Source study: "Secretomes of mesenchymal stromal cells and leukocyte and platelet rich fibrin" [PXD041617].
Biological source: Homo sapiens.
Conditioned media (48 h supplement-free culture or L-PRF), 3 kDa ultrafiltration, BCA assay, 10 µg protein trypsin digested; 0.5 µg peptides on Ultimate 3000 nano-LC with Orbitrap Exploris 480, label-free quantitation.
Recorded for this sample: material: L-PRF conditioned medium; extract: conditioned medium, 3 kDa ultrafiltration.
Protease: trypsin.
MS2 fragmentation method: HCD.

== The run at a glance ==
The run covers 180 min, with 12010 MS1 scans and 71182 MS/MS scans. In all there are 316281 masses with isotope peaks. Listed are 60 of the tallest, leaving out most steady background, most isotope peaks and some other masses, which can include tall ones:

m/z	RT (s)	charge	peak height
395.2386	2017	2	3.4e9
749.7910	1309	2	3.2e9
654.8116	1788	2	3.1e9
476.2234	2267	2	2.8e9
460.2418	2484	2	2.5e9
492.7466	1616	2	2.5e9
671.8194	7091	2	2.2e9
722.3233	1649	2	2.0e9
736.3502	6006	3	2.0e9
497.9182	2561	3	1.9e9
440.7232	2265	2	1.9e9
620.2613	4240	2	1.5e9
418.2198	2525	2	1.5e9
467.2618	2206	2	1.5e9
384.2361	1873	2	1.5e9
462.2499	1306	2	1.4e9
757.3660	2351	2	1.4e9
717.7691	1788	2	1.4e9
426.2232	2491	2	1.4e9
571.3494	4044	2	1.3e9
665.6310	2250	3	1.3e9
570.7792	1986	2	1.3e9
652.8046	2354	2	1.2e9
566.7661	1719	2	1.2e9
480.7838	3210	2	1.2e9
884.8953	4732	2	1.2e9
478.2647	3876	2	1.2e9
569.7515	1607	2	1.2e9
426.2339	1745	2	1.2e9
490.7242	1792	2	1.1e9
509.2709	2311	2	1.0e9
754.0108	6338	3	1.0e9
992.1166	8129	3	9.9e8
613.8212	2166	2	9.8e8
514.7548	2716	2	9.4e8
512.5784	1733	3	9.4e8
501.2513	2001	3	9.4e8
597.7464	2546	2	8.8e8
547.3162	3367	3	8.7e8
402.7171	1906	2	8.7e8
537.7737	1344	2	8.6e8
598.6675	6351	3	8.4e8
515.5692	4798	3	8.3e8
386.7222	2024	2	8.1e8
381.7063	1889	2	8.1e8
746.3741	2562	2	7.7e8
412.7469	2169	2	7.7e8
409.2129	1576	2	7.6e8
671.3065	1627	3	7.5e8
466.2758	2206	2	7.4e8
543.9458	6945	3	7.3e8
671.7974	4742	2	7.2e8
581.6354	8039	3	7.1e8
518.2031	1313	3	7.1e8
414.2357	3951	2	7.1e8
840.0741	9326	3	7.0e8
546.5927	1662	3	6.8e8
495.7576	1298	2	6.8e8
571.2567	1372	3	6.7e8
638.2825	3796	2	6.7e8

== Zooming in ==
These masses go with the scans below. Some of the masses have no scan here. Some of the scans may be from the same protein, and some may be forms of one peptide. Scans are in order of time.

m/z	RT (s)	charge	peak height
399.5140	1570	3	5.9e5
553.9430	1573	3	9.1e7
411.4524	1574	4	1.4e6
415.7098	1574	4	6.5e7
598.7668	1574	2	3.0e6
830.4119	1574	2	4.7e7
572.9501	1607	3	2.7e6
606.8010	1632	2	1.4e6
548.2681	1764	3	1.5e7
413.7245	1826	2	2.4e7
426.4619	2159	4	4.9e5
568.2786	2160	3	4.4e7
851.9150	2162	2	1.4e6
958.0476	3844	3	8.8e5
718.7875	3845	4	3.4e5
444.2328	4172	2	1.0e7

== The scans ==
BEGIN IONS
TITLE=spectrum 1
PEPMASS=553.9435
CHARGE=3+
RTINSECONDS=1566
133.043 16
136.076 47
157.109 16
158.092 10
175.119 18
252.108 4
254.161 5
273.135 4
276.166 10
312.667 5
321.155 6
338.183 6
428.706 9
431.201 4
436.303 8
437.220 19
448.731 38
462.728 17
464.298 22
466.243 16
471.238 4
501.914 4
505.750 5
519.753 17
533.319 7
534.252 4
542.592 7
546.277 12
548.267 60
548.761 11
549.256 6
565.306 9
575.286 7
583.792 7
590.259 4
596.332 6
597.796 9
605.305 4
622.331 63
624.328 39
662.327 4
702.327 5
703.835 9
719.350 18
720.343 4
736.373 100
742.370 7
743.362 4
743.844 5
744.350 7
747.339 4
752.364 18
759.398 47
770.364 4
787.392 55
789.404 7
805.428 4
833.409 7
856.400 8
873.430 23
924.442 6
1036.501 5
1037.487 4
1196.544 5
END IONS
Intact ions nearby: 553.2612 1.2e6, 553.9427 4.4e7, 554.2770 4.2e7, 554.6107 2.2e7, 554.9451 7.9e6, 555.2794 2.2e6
Leading candidate: RPPLC(cam)YHNGVQYR
Match confidence: 99%
Source protein: Thrombospondin-1 (THBS1, P07996)
Fragment matches:
m/z 736.373: y6
m/z 622.331: y5
m/z 548.267: b9++
m/z 787.392: b6
m/z 759.398: a6
m/z 136.076: imm. Y
m/z 624.328: b5
m/z 873.430: y7
m/z 464.298: b4
m/z 437.220: y7++
m/z 175.119: y1
m/z 719.350: y6-NH3
m/z 752.364: y12++
m/z 462.728: b7++
m/z 519.753: b8++
m/z 157.109: y1-H2O
m/z 466.243: y3
m/z 133.043: imm. C(cam)
m/z 158.092: y1-NH3
m/z 597.796: b10++
m/z 565.306: y4
m/z 703.835: y11++
m/z 428.706: y7-NH3++
m/z 436.303: a4
m/z 856.400: y7-NH3
m/z 744.350: y12-NH3++ 13C
m/z 924.442: b7
m/z 321.155: y2-NH3
m/z 338.183: y2
m/z 596.332: a5
m/z 1036.501: y8
m/z 312.667: b5++
m/z 254.161: b2
m/z 743.844: y12-NH3++
m/z 1196.544: y9
m/z 252.108: internal-HN
m/z 770.364: b6-NH3
m/z 590.259: y9-NH3++
m/z 743.362: b12++
m/z 605.305: y5-NH3
m/z 501.914: y12+++

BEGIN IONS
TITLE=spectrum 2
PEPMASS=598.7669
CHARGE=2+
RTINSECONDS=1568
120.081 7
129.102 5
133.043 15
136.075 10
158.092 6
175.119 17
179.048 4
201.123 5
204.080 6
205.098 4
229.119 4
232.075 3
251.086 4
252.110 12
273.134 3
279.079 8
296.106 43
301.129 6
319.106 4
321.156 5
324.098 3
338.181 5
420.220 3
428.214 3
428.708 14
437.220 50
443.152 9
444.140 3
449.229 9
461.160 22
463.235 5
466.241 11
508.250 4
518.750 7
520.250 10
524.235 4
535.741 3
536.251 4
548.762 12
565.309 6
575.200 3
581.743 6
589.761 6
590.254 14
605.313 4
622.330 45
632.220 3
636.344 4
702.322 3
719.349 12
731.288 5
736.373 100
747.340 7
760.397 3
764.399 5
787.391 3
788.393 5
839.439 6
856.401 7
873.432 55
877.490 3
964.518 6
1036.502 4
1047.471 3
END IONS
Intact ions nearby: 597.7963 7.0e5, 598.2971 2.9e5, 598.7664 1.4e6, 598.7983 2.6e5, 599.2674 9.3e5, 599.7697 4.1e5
Compared with scan 1, the neutral mass is about 463.29 Da lighter. The two peak together, so the shorter may have broken off the longer in the ion source. Shared peaks include that scan's y2, y3, y4, y5, y6, y7, y7++ and y8. Shifted by that mass: that scan's b6 to 324.098 (b2 here), b7 to 461.160 (b3 here).
Leading candidate: C(cam)YHNGVQYR
Match confidence: 99%
Source protein: Thrombospondin-1 (THBS1, P07996)
Fragment matches:
m/z 736.373: y6
m/z 873.432: y7
m/z 437.220: y7++
m/z 622.330: y5
m/z 296.106: a2
m/z 461.160: b3
m/z 175.119: y1
m/z 133.043: a1
m/z 428.708: y7-NH3++
m/z 590.254: p-NH3++
m/z 252.110: internal-HN
m/z 719.349: y6-NH3
m/z 466.241: y3
m/z 136.075: imm. Y
m/z 443.152: b3-H2O
m/z 856.401: y7-NH3
m/z 518.750: y8++
m/z 565.309: y4
m/z 589.761: p-H2O++
m/z 301.129: internal-YH
m/z 158.092: y1-NH3
m/z 321.156: y2-NH3
m/z 731.288: b6
m/z 338.181: y2
m/z 1036.502: y8
m/z 575.200: b4
m/z 324.098: b2
m/z 273.134: internal-YH-CO
m/z 632.220: b5

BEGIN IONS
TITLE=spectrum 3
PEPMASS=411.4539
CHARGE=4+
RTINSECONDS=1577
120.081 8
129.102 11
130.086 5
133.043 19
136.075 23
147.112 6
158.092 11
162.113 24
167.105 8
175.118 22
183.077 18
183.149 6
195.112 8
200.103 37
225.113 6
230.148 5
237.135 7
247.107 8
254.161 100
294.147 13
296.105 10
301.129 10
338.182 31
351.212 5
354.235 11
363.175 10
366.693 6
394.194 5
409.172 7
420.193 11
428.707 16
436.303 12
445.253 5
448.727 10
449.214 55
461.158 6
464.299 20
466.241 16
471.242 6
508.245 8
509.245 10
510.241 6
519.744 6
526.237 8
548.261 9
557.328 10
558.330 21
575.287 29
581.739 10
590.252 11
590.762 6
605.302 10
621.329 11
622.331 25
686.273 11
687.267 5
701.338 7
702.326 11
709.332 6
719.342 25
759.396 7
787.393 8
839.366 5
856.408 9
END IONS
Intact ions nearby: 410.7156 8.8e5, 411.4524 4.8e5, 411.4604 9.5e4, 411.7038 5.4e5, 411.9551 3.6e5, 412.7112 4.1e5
Against scan 1, this peptide measures about 17.02 Da lighter. Shared peaks include that scan's b2, b4, b6, y1, y2, y3 and y5. Shifted by that mass, divided by the ion's charge: that scan's y6 to 719.342, y7 to 856.408, y7++ to 428.707.
Leading candidate: RPPLC(cam)YHN(-nh3)GVQYR
Match confidence: 65%
Alternative assignments: RPPLC(cam)YHNGVQ(-nh3)YR (5%)
Positional isomers that this scan does not fully resolve.
Source protein: Thrombospondin-1 (THBS1, P07996), if the peptide is right
Fragment matches (top candidate):
m/z 254.161: b2
m/z 449.214: y3-NH3
m/z 338.182: y2
m/z 622.331: y5
m/z 719.342: y6
m/z 136.075: imm. Y
m/z 175.118: y1
m/z 464.299: b4
m/z 133.043: imm. C(cam)
m/z 428.707: y7++
m/z 466.241: y3
m/z 436.303: a4
m/z 702.326: y6-NH3
m/z 158.092: y1-NH3
m/z 590.252: y9++
m/z 420.193: y7-NH3++
m/z 301.129: internal-YH
m/z 581.739: y9-NH3++
m/z 605.302: y5-NH3
m/z 856.408: y7
m/z 195.112: internal-PP
m/z 787.393: b6
m/z 167.105: b3-H2O++
m/z 759.396: a6
m/z 237.135: b2-NH3
m/z 461.158: internal-C(cam)YH
m/z 510.241: y8++
m/z 225.113: y3-NH3++
m/z 394.194: b6++
m/z 351.212: b3
m/z 839.366: y7-NH3

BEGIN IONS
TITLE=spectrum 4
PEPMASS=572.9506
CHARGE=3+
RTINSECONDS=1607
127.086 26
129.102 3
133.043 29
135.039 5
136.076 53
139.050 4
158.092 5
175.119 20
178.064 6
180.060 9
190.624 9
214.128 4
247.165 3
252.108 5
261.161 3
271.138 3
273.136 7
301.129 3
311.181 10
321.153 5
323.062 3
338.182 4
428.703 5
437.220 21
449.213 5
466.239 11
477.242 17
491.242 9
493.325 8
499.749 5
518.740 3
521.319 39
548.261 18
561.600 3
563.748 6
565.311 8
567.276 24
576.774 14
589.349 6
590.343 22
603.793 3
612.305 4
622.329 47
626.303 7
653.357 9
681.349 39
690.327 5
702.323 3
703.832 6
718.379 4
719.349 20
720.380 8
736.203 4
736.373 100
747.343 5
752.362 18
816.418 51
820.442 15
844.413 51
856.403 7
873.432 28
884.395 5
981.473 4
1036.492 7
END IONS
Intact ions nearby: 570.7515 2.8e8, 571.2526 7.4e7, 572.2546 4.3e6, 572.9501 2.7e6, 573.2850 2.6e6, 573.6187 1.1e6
Against scan 1, the neutral mass is about 57.02 Da heavier. Recurring here: that scan's y4, y5, y6, y7, y7++, y8, y11++ and y12++. Moved by the same mass: scan 1's b2 to 311.181, b4 to 521.319, b5 to 681.349, b6 to 844.413, b7 to 981.473.
Leading candidate: (cam)-RPPLC(cam)YHNGVQYR
Match confidence: 90%
Source protein: Thrombospondin-1 (THBS1, P07996)
Fragment matches:
m/z 736.373: y6
m/z 136.076: imm. Y
m/z 844.413: b6
m/z 816.418: a6
m/z 622.329: y5
m/z 521.319: b4
m/z 681.349: b5
m/z 133.043: imm. C(cam)
m/z 873.432: y7
m/z 567.276: p-NH3+++
m/z 437.220: y7++
m/z 175.119: y1
m/z 719.349: y6-NH3
m/z 548.261: b8++
m/z 752.362: y12++
m/z 576.774: b9++
m/z 466.239: y3
m/z 311.181: b2
m/z 491.242: b7++
m/z 653.357: a5
m/z 565.311: y4
m/z 493.325: a4
m/z 273.136: internal-YH-CO
m/z 856.403: y7-NH3
m/z 1036.492: y8
m/z 626.303: b10++
m/z 703.832: y11++
m/z 428.703: y7-NH3++
m/z 252.108: internal-HN
m/z 158.092: y1-NH3
m/z 321.153: y2-NH3
m/z 449.213: y3-NH3
m/z 690.327: b11++
m/z 214.128: b1
m/z 981.473: b7
m/z 338.182: y2
m/z 271.138: internal-NGV
m/z 261.161: b4++
m/z 301.129: internal-YH

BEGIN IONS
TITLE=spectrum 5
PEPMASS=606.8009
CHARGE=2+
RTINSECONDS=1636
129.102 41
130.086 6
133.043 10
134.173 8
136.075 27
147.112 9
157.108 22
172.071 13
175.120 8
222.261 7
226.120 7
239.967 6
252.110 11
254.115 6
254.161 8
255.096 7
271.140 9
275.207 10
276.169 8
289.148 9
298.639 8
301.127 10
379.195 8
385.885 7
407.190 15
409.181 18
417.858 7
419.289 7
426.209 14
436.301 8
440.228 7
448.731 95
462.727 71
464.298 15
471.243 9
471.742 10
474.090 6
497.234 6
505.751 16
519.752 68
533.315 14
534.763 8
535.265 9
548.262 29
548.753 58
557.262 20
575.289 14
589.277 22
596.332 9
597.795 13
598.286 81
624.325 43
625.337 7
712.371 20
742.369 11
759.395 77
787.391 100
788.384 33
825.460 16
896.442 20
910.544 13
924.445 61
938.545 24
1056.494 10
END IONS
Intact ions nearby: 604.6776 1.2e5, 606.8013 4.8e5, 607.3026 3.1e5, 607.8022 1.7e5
Against scan 1, the neutral mass is about 447.22 Da lighter. The peaks in common include that scan's b2, b4, b5, b6, b7, b7++, b8++ and b9++. Moved by the same mass: that scan's y6 to 289.148 (y3 here), y7 to 426.209 (y4 here), y8 to 589.277 (y5 here).
Leading candidate: RPPLC(cam)YHNGV
Match confidence: 99%
Source protein: Thrombospondin-1 (THBS1, P07996)
Fragment matches:
m/z 787.391: b6
m/z 598.286: p-NH3++
m/z 759.395: a6
m/z 462.727: b7++
m/z 519.752: b8++
m/z 924.445: b7
m/z 624.325: b5
m/z 548.262: b9++
m/z 136.075: imm. Y
m/z 589.277: y5
m/z 409.181: y4-NH3
m/z 464.298: b4
m/z 426.209: y4
m/z 597.795: p-H2O++
m/z 172.071: internal-NG
m/z 252.110: internal-HN
m/z 301.127: internal-YH
m/z 1056.494: y9
m/z 133.043: imm. C(cam)
m/z 596.332: a5
m/z 289.148: y3
m/z 271.140: y3-H2O
m/z 254.161: b2
m/z 436.301: a4

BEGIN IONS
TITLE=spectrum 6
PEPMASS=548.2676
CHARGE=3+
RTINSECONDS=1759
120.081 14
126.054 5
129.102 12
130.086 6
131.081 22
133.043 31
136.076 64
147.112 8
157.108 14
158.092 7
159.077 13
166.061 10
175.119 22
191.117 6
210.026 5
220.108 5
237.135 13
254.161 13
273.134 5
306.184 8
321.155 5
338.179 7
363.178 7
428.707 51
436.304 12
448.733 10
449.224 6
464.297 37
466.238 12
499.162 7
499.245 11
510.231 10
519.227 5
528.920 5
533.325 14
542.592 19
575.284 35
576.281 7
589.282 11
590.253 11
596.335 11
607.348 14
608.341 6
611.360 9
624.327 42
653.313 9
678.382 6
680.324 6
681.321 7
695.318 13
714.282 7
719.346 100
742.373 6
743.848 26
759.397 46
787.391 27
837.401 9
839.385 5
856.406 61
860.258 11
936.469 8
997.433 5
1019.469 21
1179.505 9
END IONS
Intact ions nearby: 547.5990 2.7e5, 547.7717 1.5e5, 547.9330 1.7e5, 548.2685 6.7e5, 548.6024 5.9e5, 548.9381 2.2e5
Compared with scan 1, this peptide measures about 17.03 Da lighter. Shared peaks include that scan's b2, b4, b5, b6, y1, y2 and y3. Shifted by that mass, divided by the ion's charge: that scan's b10++ to 589.282, y6 to 719.346, y7 to 856.406, y7++ to 428.707, y8 to 1019.469.
Leading candidate: RPPLC(cam)YHN(-nh3)GVQYR
Match confidence: 70%
Source protein: Thrombospondin-1 (THBS1, P07996), if the peptide is right
Fragment matches:
m/z 719.346: y6
m/z 136.076: imm. Y
m/z 856.406: y7
m/z 428.707: y7++
m/z 759.397: a6
m/z 624.327: b5
m/z 464.297: b4
m/z 133.043: imm. C(cam)
m/z 787.391: b6
m/z 743.848: y12++
m/z 175.119: y1
m/z 1019.469: y8
m/z 542.592: p-NH3+++
m/z 157.108: y1-H2O
m/z 695.318: y11++
m/z 237.135: b2-NH3
m/z 254.161: b2
m/z 436.304: a4
m/z 466.238: y3
m/z 596.335: a5
m/z 589.282: b10++
m/z 590.253: y9++
m/z 1179.505: y9
m/z 653.313: b11++
m/z 158.092: y1-NH3
m/z 338.179: y2
m/z 321.155: y2-NH3
m/z 839.385: y7-NH3

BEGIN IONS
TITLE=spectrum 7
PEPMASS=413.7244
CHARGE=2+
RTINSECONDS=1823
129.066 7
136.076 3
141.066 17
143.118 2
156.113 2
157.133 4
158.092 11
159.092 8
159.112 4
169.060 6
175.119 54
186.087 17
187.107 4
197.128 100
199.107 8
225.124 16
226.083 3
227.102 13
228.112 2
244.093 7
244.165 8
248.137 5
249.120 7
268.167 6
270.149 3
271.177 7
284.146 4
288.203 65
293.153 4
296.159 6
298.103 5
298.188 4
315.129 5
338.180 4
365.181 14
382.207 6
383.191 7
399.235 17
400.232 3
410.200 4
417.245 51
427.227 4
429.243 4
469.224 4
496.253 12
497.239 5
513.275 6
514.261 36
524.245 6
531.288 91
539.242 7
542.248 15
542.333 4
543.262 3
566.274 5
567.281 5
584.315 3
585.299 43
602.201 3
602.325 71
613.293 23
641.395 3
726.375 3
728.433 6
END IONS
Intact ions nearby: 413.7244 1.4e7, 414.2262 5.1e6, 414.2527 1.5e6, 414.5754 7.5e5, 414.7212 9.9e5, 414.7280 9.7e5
Leading candidate: (pyro)-ELANELR
Match confidence: 75%
Source protein: Thrombospondin-1 (THBS1, P07996) (or a close relative), if the peptide is right
Fragment matches:
m/z 197.128: a2
m/z 531.288: y4
m/z 602.325: y5
m/z 288.203: y2
m/z 175.119: y1
m/z 417.245: y3
m/z 585.299: y5-NH3
m/z 514.261: y4-NH3
m/z 186.087: internal-AN
m/z 399.235: y3-H2O
m/z 225.124: b2
m/z 158.092: y1-NH3
m/z 244.093: internal-NE
m/z 271.177: y2-NH3
m/z 539.242: b5
m/z 268.167: a3
m/z 513.275: y4-H2O
m/z 296.159: b3
m/z 382.207: a4
m/z 315.129: internal-ANE
m/z 293.153: y5-NH3++
m/z 410.200: b4
m/z 584.315: y5-H2O
m/z 226.083: internal-NE-H2O

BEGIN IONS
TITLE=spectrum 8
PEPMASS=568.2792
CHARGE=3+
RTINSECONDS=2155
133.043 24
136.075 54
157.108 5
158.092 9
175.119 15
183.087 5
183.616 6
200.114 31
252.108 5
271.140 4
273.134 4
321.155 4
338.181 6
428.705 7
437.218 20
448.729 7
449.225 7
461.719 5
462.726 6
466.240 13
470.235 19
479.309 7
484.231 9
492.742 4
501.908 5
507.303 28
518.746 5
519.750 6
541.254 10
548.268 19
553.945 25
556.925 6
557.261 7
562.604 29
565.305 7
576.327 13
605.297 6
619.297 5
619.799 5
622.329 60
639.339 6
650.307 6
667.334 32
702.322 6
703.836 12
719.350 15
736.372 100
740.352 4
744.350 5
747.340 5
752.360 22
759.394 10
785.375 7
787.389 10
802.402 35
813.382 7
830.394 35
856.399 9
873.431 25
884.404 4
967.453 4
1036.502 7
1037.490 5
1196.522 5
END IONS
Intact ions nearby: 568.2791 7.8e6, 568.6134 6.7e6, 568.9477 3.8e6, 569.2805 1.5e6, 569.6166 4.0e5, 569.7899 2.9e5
Compared with scan 4, the neutral mass is about 14.01 Da lighter. The peaks in common include that scan's y4, y5, y6, y7, y7++, y8, y11++ and y12++. Moved by the same mass: scan 4's b1 to 200.114, b4 to 507.303, b5 to 667.334, b6 to 830.394, b7 to 967.453.
Leading candidate: (carb)-RPPLC(cam)YHNGVQYR
Match confidence: 85%
Source protein: Thrombospondin-1 (THBS1, P07996)
Fragment matches:
m/z 736.372: y6
m/z 622.329: y5
m/z 136.075: imm. Y
m/z 802.402: a6
m/z 830.394: b6
m/z 667.334: b5
m/z 200.114: b1
m/z 562.604: p-NH3+++
m/z 507.303: b4
m/z 873.431: y7
m/z 133.043: imm. C(cam)
m/z 752.360: y12++
m/z 437.218: y7++
m/z 719.350: y6-NH3
m/z 175.119: y1
m/z 466.240: y3
m/z 703.836: y11++
m/z 541.254: b8++
m/z 158.092: y1-NH3
m/z 484.231: b7++
m/z 856.399: y7-NH3
m/z 1036.502: y8
m/z 479.309: a4
m/z 565.305: y4
m/z 428.705: y7-NH3++
m/z 338.181: y2
m/z 650.307: b5-NH3
m/z 605.297: y5-NH3
m/z 639.339: a5
m/z 501.908: y12+++
m/z 157.108: y1-H2O
m/z 252.108: internal-HN
m/z 619.799: b10++ 13C
m/z 518.746: y8++
m/z 619.297: b10++
m/z 1196.522: y9
m/z 967.453: b7
m/z 321.155: y2-NH3
m/z 271.140: internal-NGV

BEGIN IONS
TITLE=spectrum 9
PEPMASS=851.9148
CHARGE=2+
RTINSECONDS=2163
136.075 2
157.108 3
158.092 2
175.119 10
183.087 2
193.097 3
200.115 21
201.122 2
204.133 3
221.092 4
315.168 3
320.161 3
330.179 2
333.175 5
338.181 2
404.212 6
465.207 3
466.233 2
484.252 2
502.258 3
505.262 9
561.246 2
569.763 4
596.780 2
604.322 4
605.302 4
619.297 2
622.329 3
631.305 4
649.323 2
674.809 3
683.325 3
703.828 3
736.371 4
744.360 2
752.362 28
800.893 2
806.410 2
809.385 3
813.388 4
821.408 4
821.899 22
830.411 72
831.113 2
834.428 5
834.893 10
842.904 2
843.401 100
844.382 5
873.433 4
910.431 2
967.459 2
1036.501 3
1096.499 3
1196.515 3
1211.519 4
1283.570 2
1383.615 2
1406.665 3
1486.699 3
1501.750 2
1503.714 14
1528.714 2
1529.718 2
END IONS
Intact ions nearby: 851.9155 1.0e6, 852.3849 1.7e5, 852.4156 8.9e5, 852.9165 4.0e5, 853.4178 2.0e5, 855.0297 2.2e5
The same neutral mass as scan 8, in a different charge state and at about the same time. Shared peaks include that scan's y3, y5, y6, y7, y8, y9, y11++ and y12++.
Leading candidate: (carb)-RPPLC(cam)YHNGVQYR
Match confidence: 90%
Source protein: Thrombospondin-1 (THBS1, P07996)
Fragment matches:
m/z 843.401: p-NH3++
m/z 752.362: y12++
m/z 200.115: b1
m/z 1503.714: y12
m/z 175.119: y1
m/z 569.763: b9++
m/z 873.433: y7
m/z 605.302: y5-NH3
m/z 736.371: y6
m/z 157.108: y1-H2O
m/z 703.828: y11++
m/z 1406.665: y11
m/z 1036.501: y8
m/z 1486.699: y12-NH3
m/z 683.325: b11++
m/z 622.329: y5
m/z 1196.515: y9
m/z 674.809: b11-NH3++
m/z 649.323: b5-H2O
m/z 619.297: b10++
m/z 1529.718: b12 13C
m/z 136.075: imm. Y
m/z 842.904: p-H2O++
m/z 158.092: y1-NH3
m/z 1528.714: b12
m/z 967.459: b7
m/z 338.181: y2
m/z 466.233: y3
m/z 561.246: b9-NH3++

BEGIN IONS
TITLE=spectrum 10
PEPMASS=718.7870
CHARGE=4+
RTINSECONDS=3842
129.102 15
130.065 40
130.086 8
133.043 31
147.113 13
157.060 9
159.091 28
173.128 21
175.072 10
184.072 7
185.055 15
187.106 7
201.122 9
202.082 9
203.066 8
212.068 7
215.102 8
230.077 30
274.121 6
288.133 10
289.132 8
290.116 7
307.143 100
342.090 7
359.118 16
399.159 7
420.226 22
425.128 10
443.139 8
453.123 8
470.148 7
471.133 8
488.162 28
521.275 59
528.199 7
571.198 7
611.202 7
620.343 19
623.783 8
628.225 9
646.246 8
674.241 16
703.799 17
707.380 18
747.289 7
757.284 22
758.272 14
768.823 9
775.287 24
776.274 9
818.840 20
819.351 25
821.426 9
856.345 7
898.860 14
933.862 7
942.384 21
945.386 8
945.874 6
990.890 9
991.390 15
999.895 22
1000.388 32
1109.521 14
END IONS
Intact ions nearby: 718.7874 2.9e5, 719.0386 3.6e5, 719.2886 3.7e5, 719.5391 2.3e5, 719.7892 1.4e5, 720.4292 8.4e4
Leading candidate: N(deam)NEEWTVDSC(cam)TEC(cam)HC(cam)QNSVTIC(cam)K
Match confidence: 70%
Alternative assignments: NN(deam)EEWTVDSC(cam)TEC(cam)HC(cam)QNSVTIC(cam)K (30%)
Positional isomers that this scan does not fully resolve.
Source protein: Thrombospondin-1 (THBS1, P07996)
Fragment matches (top candidate):
m/z 307.143: y2
m/z 521.275: y4
m/z 1000.388: y16++ 13C
m/z 133.043: imm. C(cam)
m/z 230.077: b2
m/z 488.162: b4
m/z 159.091: imm. W
m/z 775.287: b6
m/z 999.895: y16++
m/z 420.226: y3
m/z 757.284: b6-H2O
m/z 942.384: y15++
m/z 173.128: internal-TV-CO
m/z 818.840: y13++
m/z 620.343: y5
m/z 707.380: y6
m/z 703.799: y11++
m/z 674.241: b5
m/z 359.118: b3
m/z 185.055: internal-DS-H2O
m/z 129.102: y1-H2O
m/z 991.390: y16-NH3++
m/z 898.860: y14++
m/z 147.113: y1
m/z 288.133: internal-WT
m/z 175.072: internal-DS-CO
m/z 201.122: internal-TV
m/z 821.426: y7
m/z 202.082: a2
m/z 990.890: y16-H2O++
m/z 646.246: a5
m/z 471.133: b4-NH3
m/z 130.086: y1-NH3
m/z 289.132: y2-H2O
m/z 623.783: y10++
m/z 215.102: internal-VD
m/z 203.066: internal-DS
m/z 470.148: b4-H2O
m/z 747.289: a6
m/z 290.116: y2-NH3
m/z 342.090: b3-NH3
m/z 187.106: internal-SV
m/z 212.068: b2-H2O
m/z 933.862: y15-NH3++
m/z 856.345: b7-H2O
m/z 274.121: internal-IC(cam)

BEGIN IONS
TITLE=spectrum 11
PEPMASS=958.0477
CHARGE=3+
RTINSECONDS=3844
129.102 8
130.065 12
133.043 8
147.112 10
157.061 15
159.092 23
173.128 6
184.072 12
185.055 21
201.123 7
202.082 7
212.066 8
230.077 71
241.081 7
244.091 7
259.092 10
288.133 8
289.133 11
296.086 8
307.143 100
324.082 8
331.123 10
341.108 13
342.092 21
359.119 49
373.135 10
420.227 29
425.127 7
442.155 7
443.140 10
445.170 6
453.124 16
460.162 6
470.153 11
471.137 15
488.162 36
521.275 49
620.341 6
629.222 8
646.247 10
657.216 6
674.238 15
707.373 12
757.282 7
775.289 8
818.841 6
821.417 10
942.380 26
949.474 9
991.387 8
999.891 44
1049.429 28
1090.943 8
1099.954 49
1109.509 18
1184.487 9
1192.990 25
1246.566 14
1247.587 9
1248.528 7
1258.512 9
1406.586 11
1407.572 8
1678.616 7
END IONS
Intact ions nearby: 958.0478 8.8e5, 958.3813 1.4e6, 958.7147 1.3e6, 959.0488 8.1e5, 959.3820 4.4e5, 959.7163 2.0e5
Leading candidate: NN(deam)EEWTVDSC(cam)TEC(cam)HC(cam)QNSVTIC(cam)K
Match confidence: 60%
Alternative assignments: N(deam)NEEWTVDSC(cam)TEC(cam)HC(cam)QNSVTIC(cam)K (35%)
Positional isomers that this scan does not fully resolve.
Source protein: Thrombospondin-1 (THBS1, P07996)
Fragment matches (top candidate):
m/z 307.143: y2
m/z 230.077: b2
m/z 359.119: b3
m/z 1099.954: y18++
m/z 521.275: y4
m/z 999.891: y16++
m/z 488.162: b4
m/z 420.227: y3
m/z 1049.429: y17++
m/z 942.380: y15++
m/z 1192.990: y19++
m/z 159.092: imm. W
m/z 342.092: b3-NH3
m/z 1109.509: y9
m/z 674.238: b5
m/z 471.137: b4-NH3
m/z 1246.566: y10
m/z 341.108: b3-H2O
m/z 707.373: y6
m/z 1406.586: y11
m/z 470.153: b4-H2O
m/z 289.133: y2-H2O
m/z 331.123: a3
m/z 259.092: internal-EE
m/z 646.247: a5
m/z 147.112: y1
m/z 821.417: y7
m/z 949.474: y8
m/z 1184.487: y19-NH3++
m/z 133.043: imm. C(cam)
m/z 212.066: b2-H2O
m/z 129.102: y1-H2O
m/z 775.289: b6
m/z 288.133: internal-WT
m/z 991.387: y16-NH3++
m/z 1090.943: y18-H2O++
m/z 241.081: internal-EE-H2O
m/z 202.082: a2
m/z 201.123: internal-TV
m/z 757.282: b6-H2O
m/z 818.841: y13++
m/z 173.128: internal-TV-CO
m/z 657.216: b5-NH3
m/z 445.170: internal-EEW
m/z 620.341: y5

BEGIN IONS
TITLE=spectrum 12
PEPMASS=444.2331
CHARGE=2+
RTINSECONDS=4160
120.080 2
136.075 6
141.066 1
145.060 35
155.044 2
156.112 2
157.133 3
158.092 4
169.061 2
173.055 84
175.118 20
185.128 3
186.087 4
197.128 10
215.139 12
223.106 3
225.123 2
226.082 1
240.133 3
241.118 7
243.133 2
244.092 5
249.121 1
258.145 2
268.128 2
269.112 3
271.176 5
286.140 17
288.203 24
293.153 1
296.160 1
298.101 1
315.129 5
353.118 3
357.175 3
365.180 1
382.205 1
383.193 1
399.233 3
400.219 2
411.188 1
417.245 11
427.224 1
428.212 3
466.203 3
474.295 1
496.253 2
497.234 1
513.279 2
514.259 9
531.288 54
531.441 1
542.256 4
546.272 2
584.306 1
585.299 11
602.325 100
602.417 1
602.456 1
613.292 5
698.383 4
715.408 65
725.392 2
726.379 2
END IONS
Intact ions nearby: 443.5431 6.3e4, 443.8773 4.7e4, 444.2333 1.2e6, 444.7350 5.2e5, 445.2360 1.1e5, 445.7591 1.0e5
Leading candidate: (carb)-ELANELR
Match confidence: 90%
Source protein: Thrombospondin-1 (THBS1, P07996) (or a close relative)
Fragment matches:
m/z 602.325: y5
m/z 173.055: b1
m/z 715.408: y6
m/z 531.288: y4
m/z 145.060: a1
m/z 288.203: y2
m/z 175.118: y1
m/z 286.140: b2
m/z 215.139: internal-EL-CO
m/z 417.245: y3
m/z 585.299: y5-NH3
m/z 514.259: y4-NH3
m/z 315.129: internal-ANE
m/z 244.092: internal-NE
m/z 271.176: y2-NH3
m/z 698.383: y6-NH3
m/z 158.092: y1-NH3
m/z 186.087: internal-AN
m/z 157.133: internal-LA-CO
m/z 428.212: internal-LANE
m/z 357.175: b3
m/z 399.233: y3-H2O
m/z 185.128: internal-LA
m/z 243.133: internal-EL
m/z 400.219: y3-NH3
m/z 225.123: internal-EL-H2O
m/z 258.145: a2
m/z 513.279: y4-H2O
m/z 268.128: b2-H2O
m/z 226.082: internal-NE-H2O
m/z 293.153: y5-NH3++

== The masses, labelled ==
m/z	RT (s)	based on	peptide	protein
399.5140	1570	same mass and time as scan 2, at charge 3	C(cam)YHNGVQYR	THBS1
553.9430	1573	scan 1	RPPLC(cam)YHNGVQYR	THBS1
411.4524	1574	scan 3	RPPLC(cam)YHN(-nh3)GVQYR (uncertain)	THBS1, if the peptide is right
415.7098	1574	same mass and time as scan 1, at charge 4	RPPLC(cam)YHNGVQYR	THBS1
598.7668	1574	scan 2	C(cam)YHNGVQYR	THBS1
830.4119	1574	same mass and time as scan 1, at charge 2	RPPLC(cam)YHNGVQYR	THBS1
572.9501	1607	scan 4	(cam)-RPPLC(cam)YHNGVQYR	THBS1
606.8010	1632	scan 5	RPPLC(cam)YHNGV	THBS1
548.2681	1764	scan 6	RPPLC(cam)YHN(-nh3)GVQYR (uncertain)	THBS1, if the peptide is right
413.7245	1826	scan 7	(pyro)-ELANELR (uncertain)	THBS1 (or a close relative), if the peptide is right
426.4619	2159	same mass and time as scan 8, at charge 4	(carb)-RPPLC(cam)YHNGVQYR	THBS1
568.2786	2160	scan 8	(carb)-RPPLC(cam)YHNGVQYR	THBS1
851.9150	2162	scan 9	(carb)-RPPLC(cam)YHNGVQYR	THBS1
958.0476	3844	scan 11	NN(deam)EEWTVDSC(cam)TEC(cam)HC(cam)QNSVTIC(cam)K (site uncertain)	THBS1
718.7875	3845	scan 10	N(deam)NEEWTVDSC(cam)TEC(cam)HC(cam)QNSVTIC(cam)K (site uncertain)	THBS1
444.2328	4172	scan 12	(carb)-ELANELR	THBS1 (or a close relative)

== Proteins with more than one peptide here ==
- Scans 1, 2, 4, 5, 8, 9, 10, 11 and 12: 5 peptides of Thrombospondin-1 (THBS1, P07996). These scans cover residues 307-349 of its 1170 residues. 1 of the peptides could also come from a close relative. Scans 3, 6 and 7 may belong here too.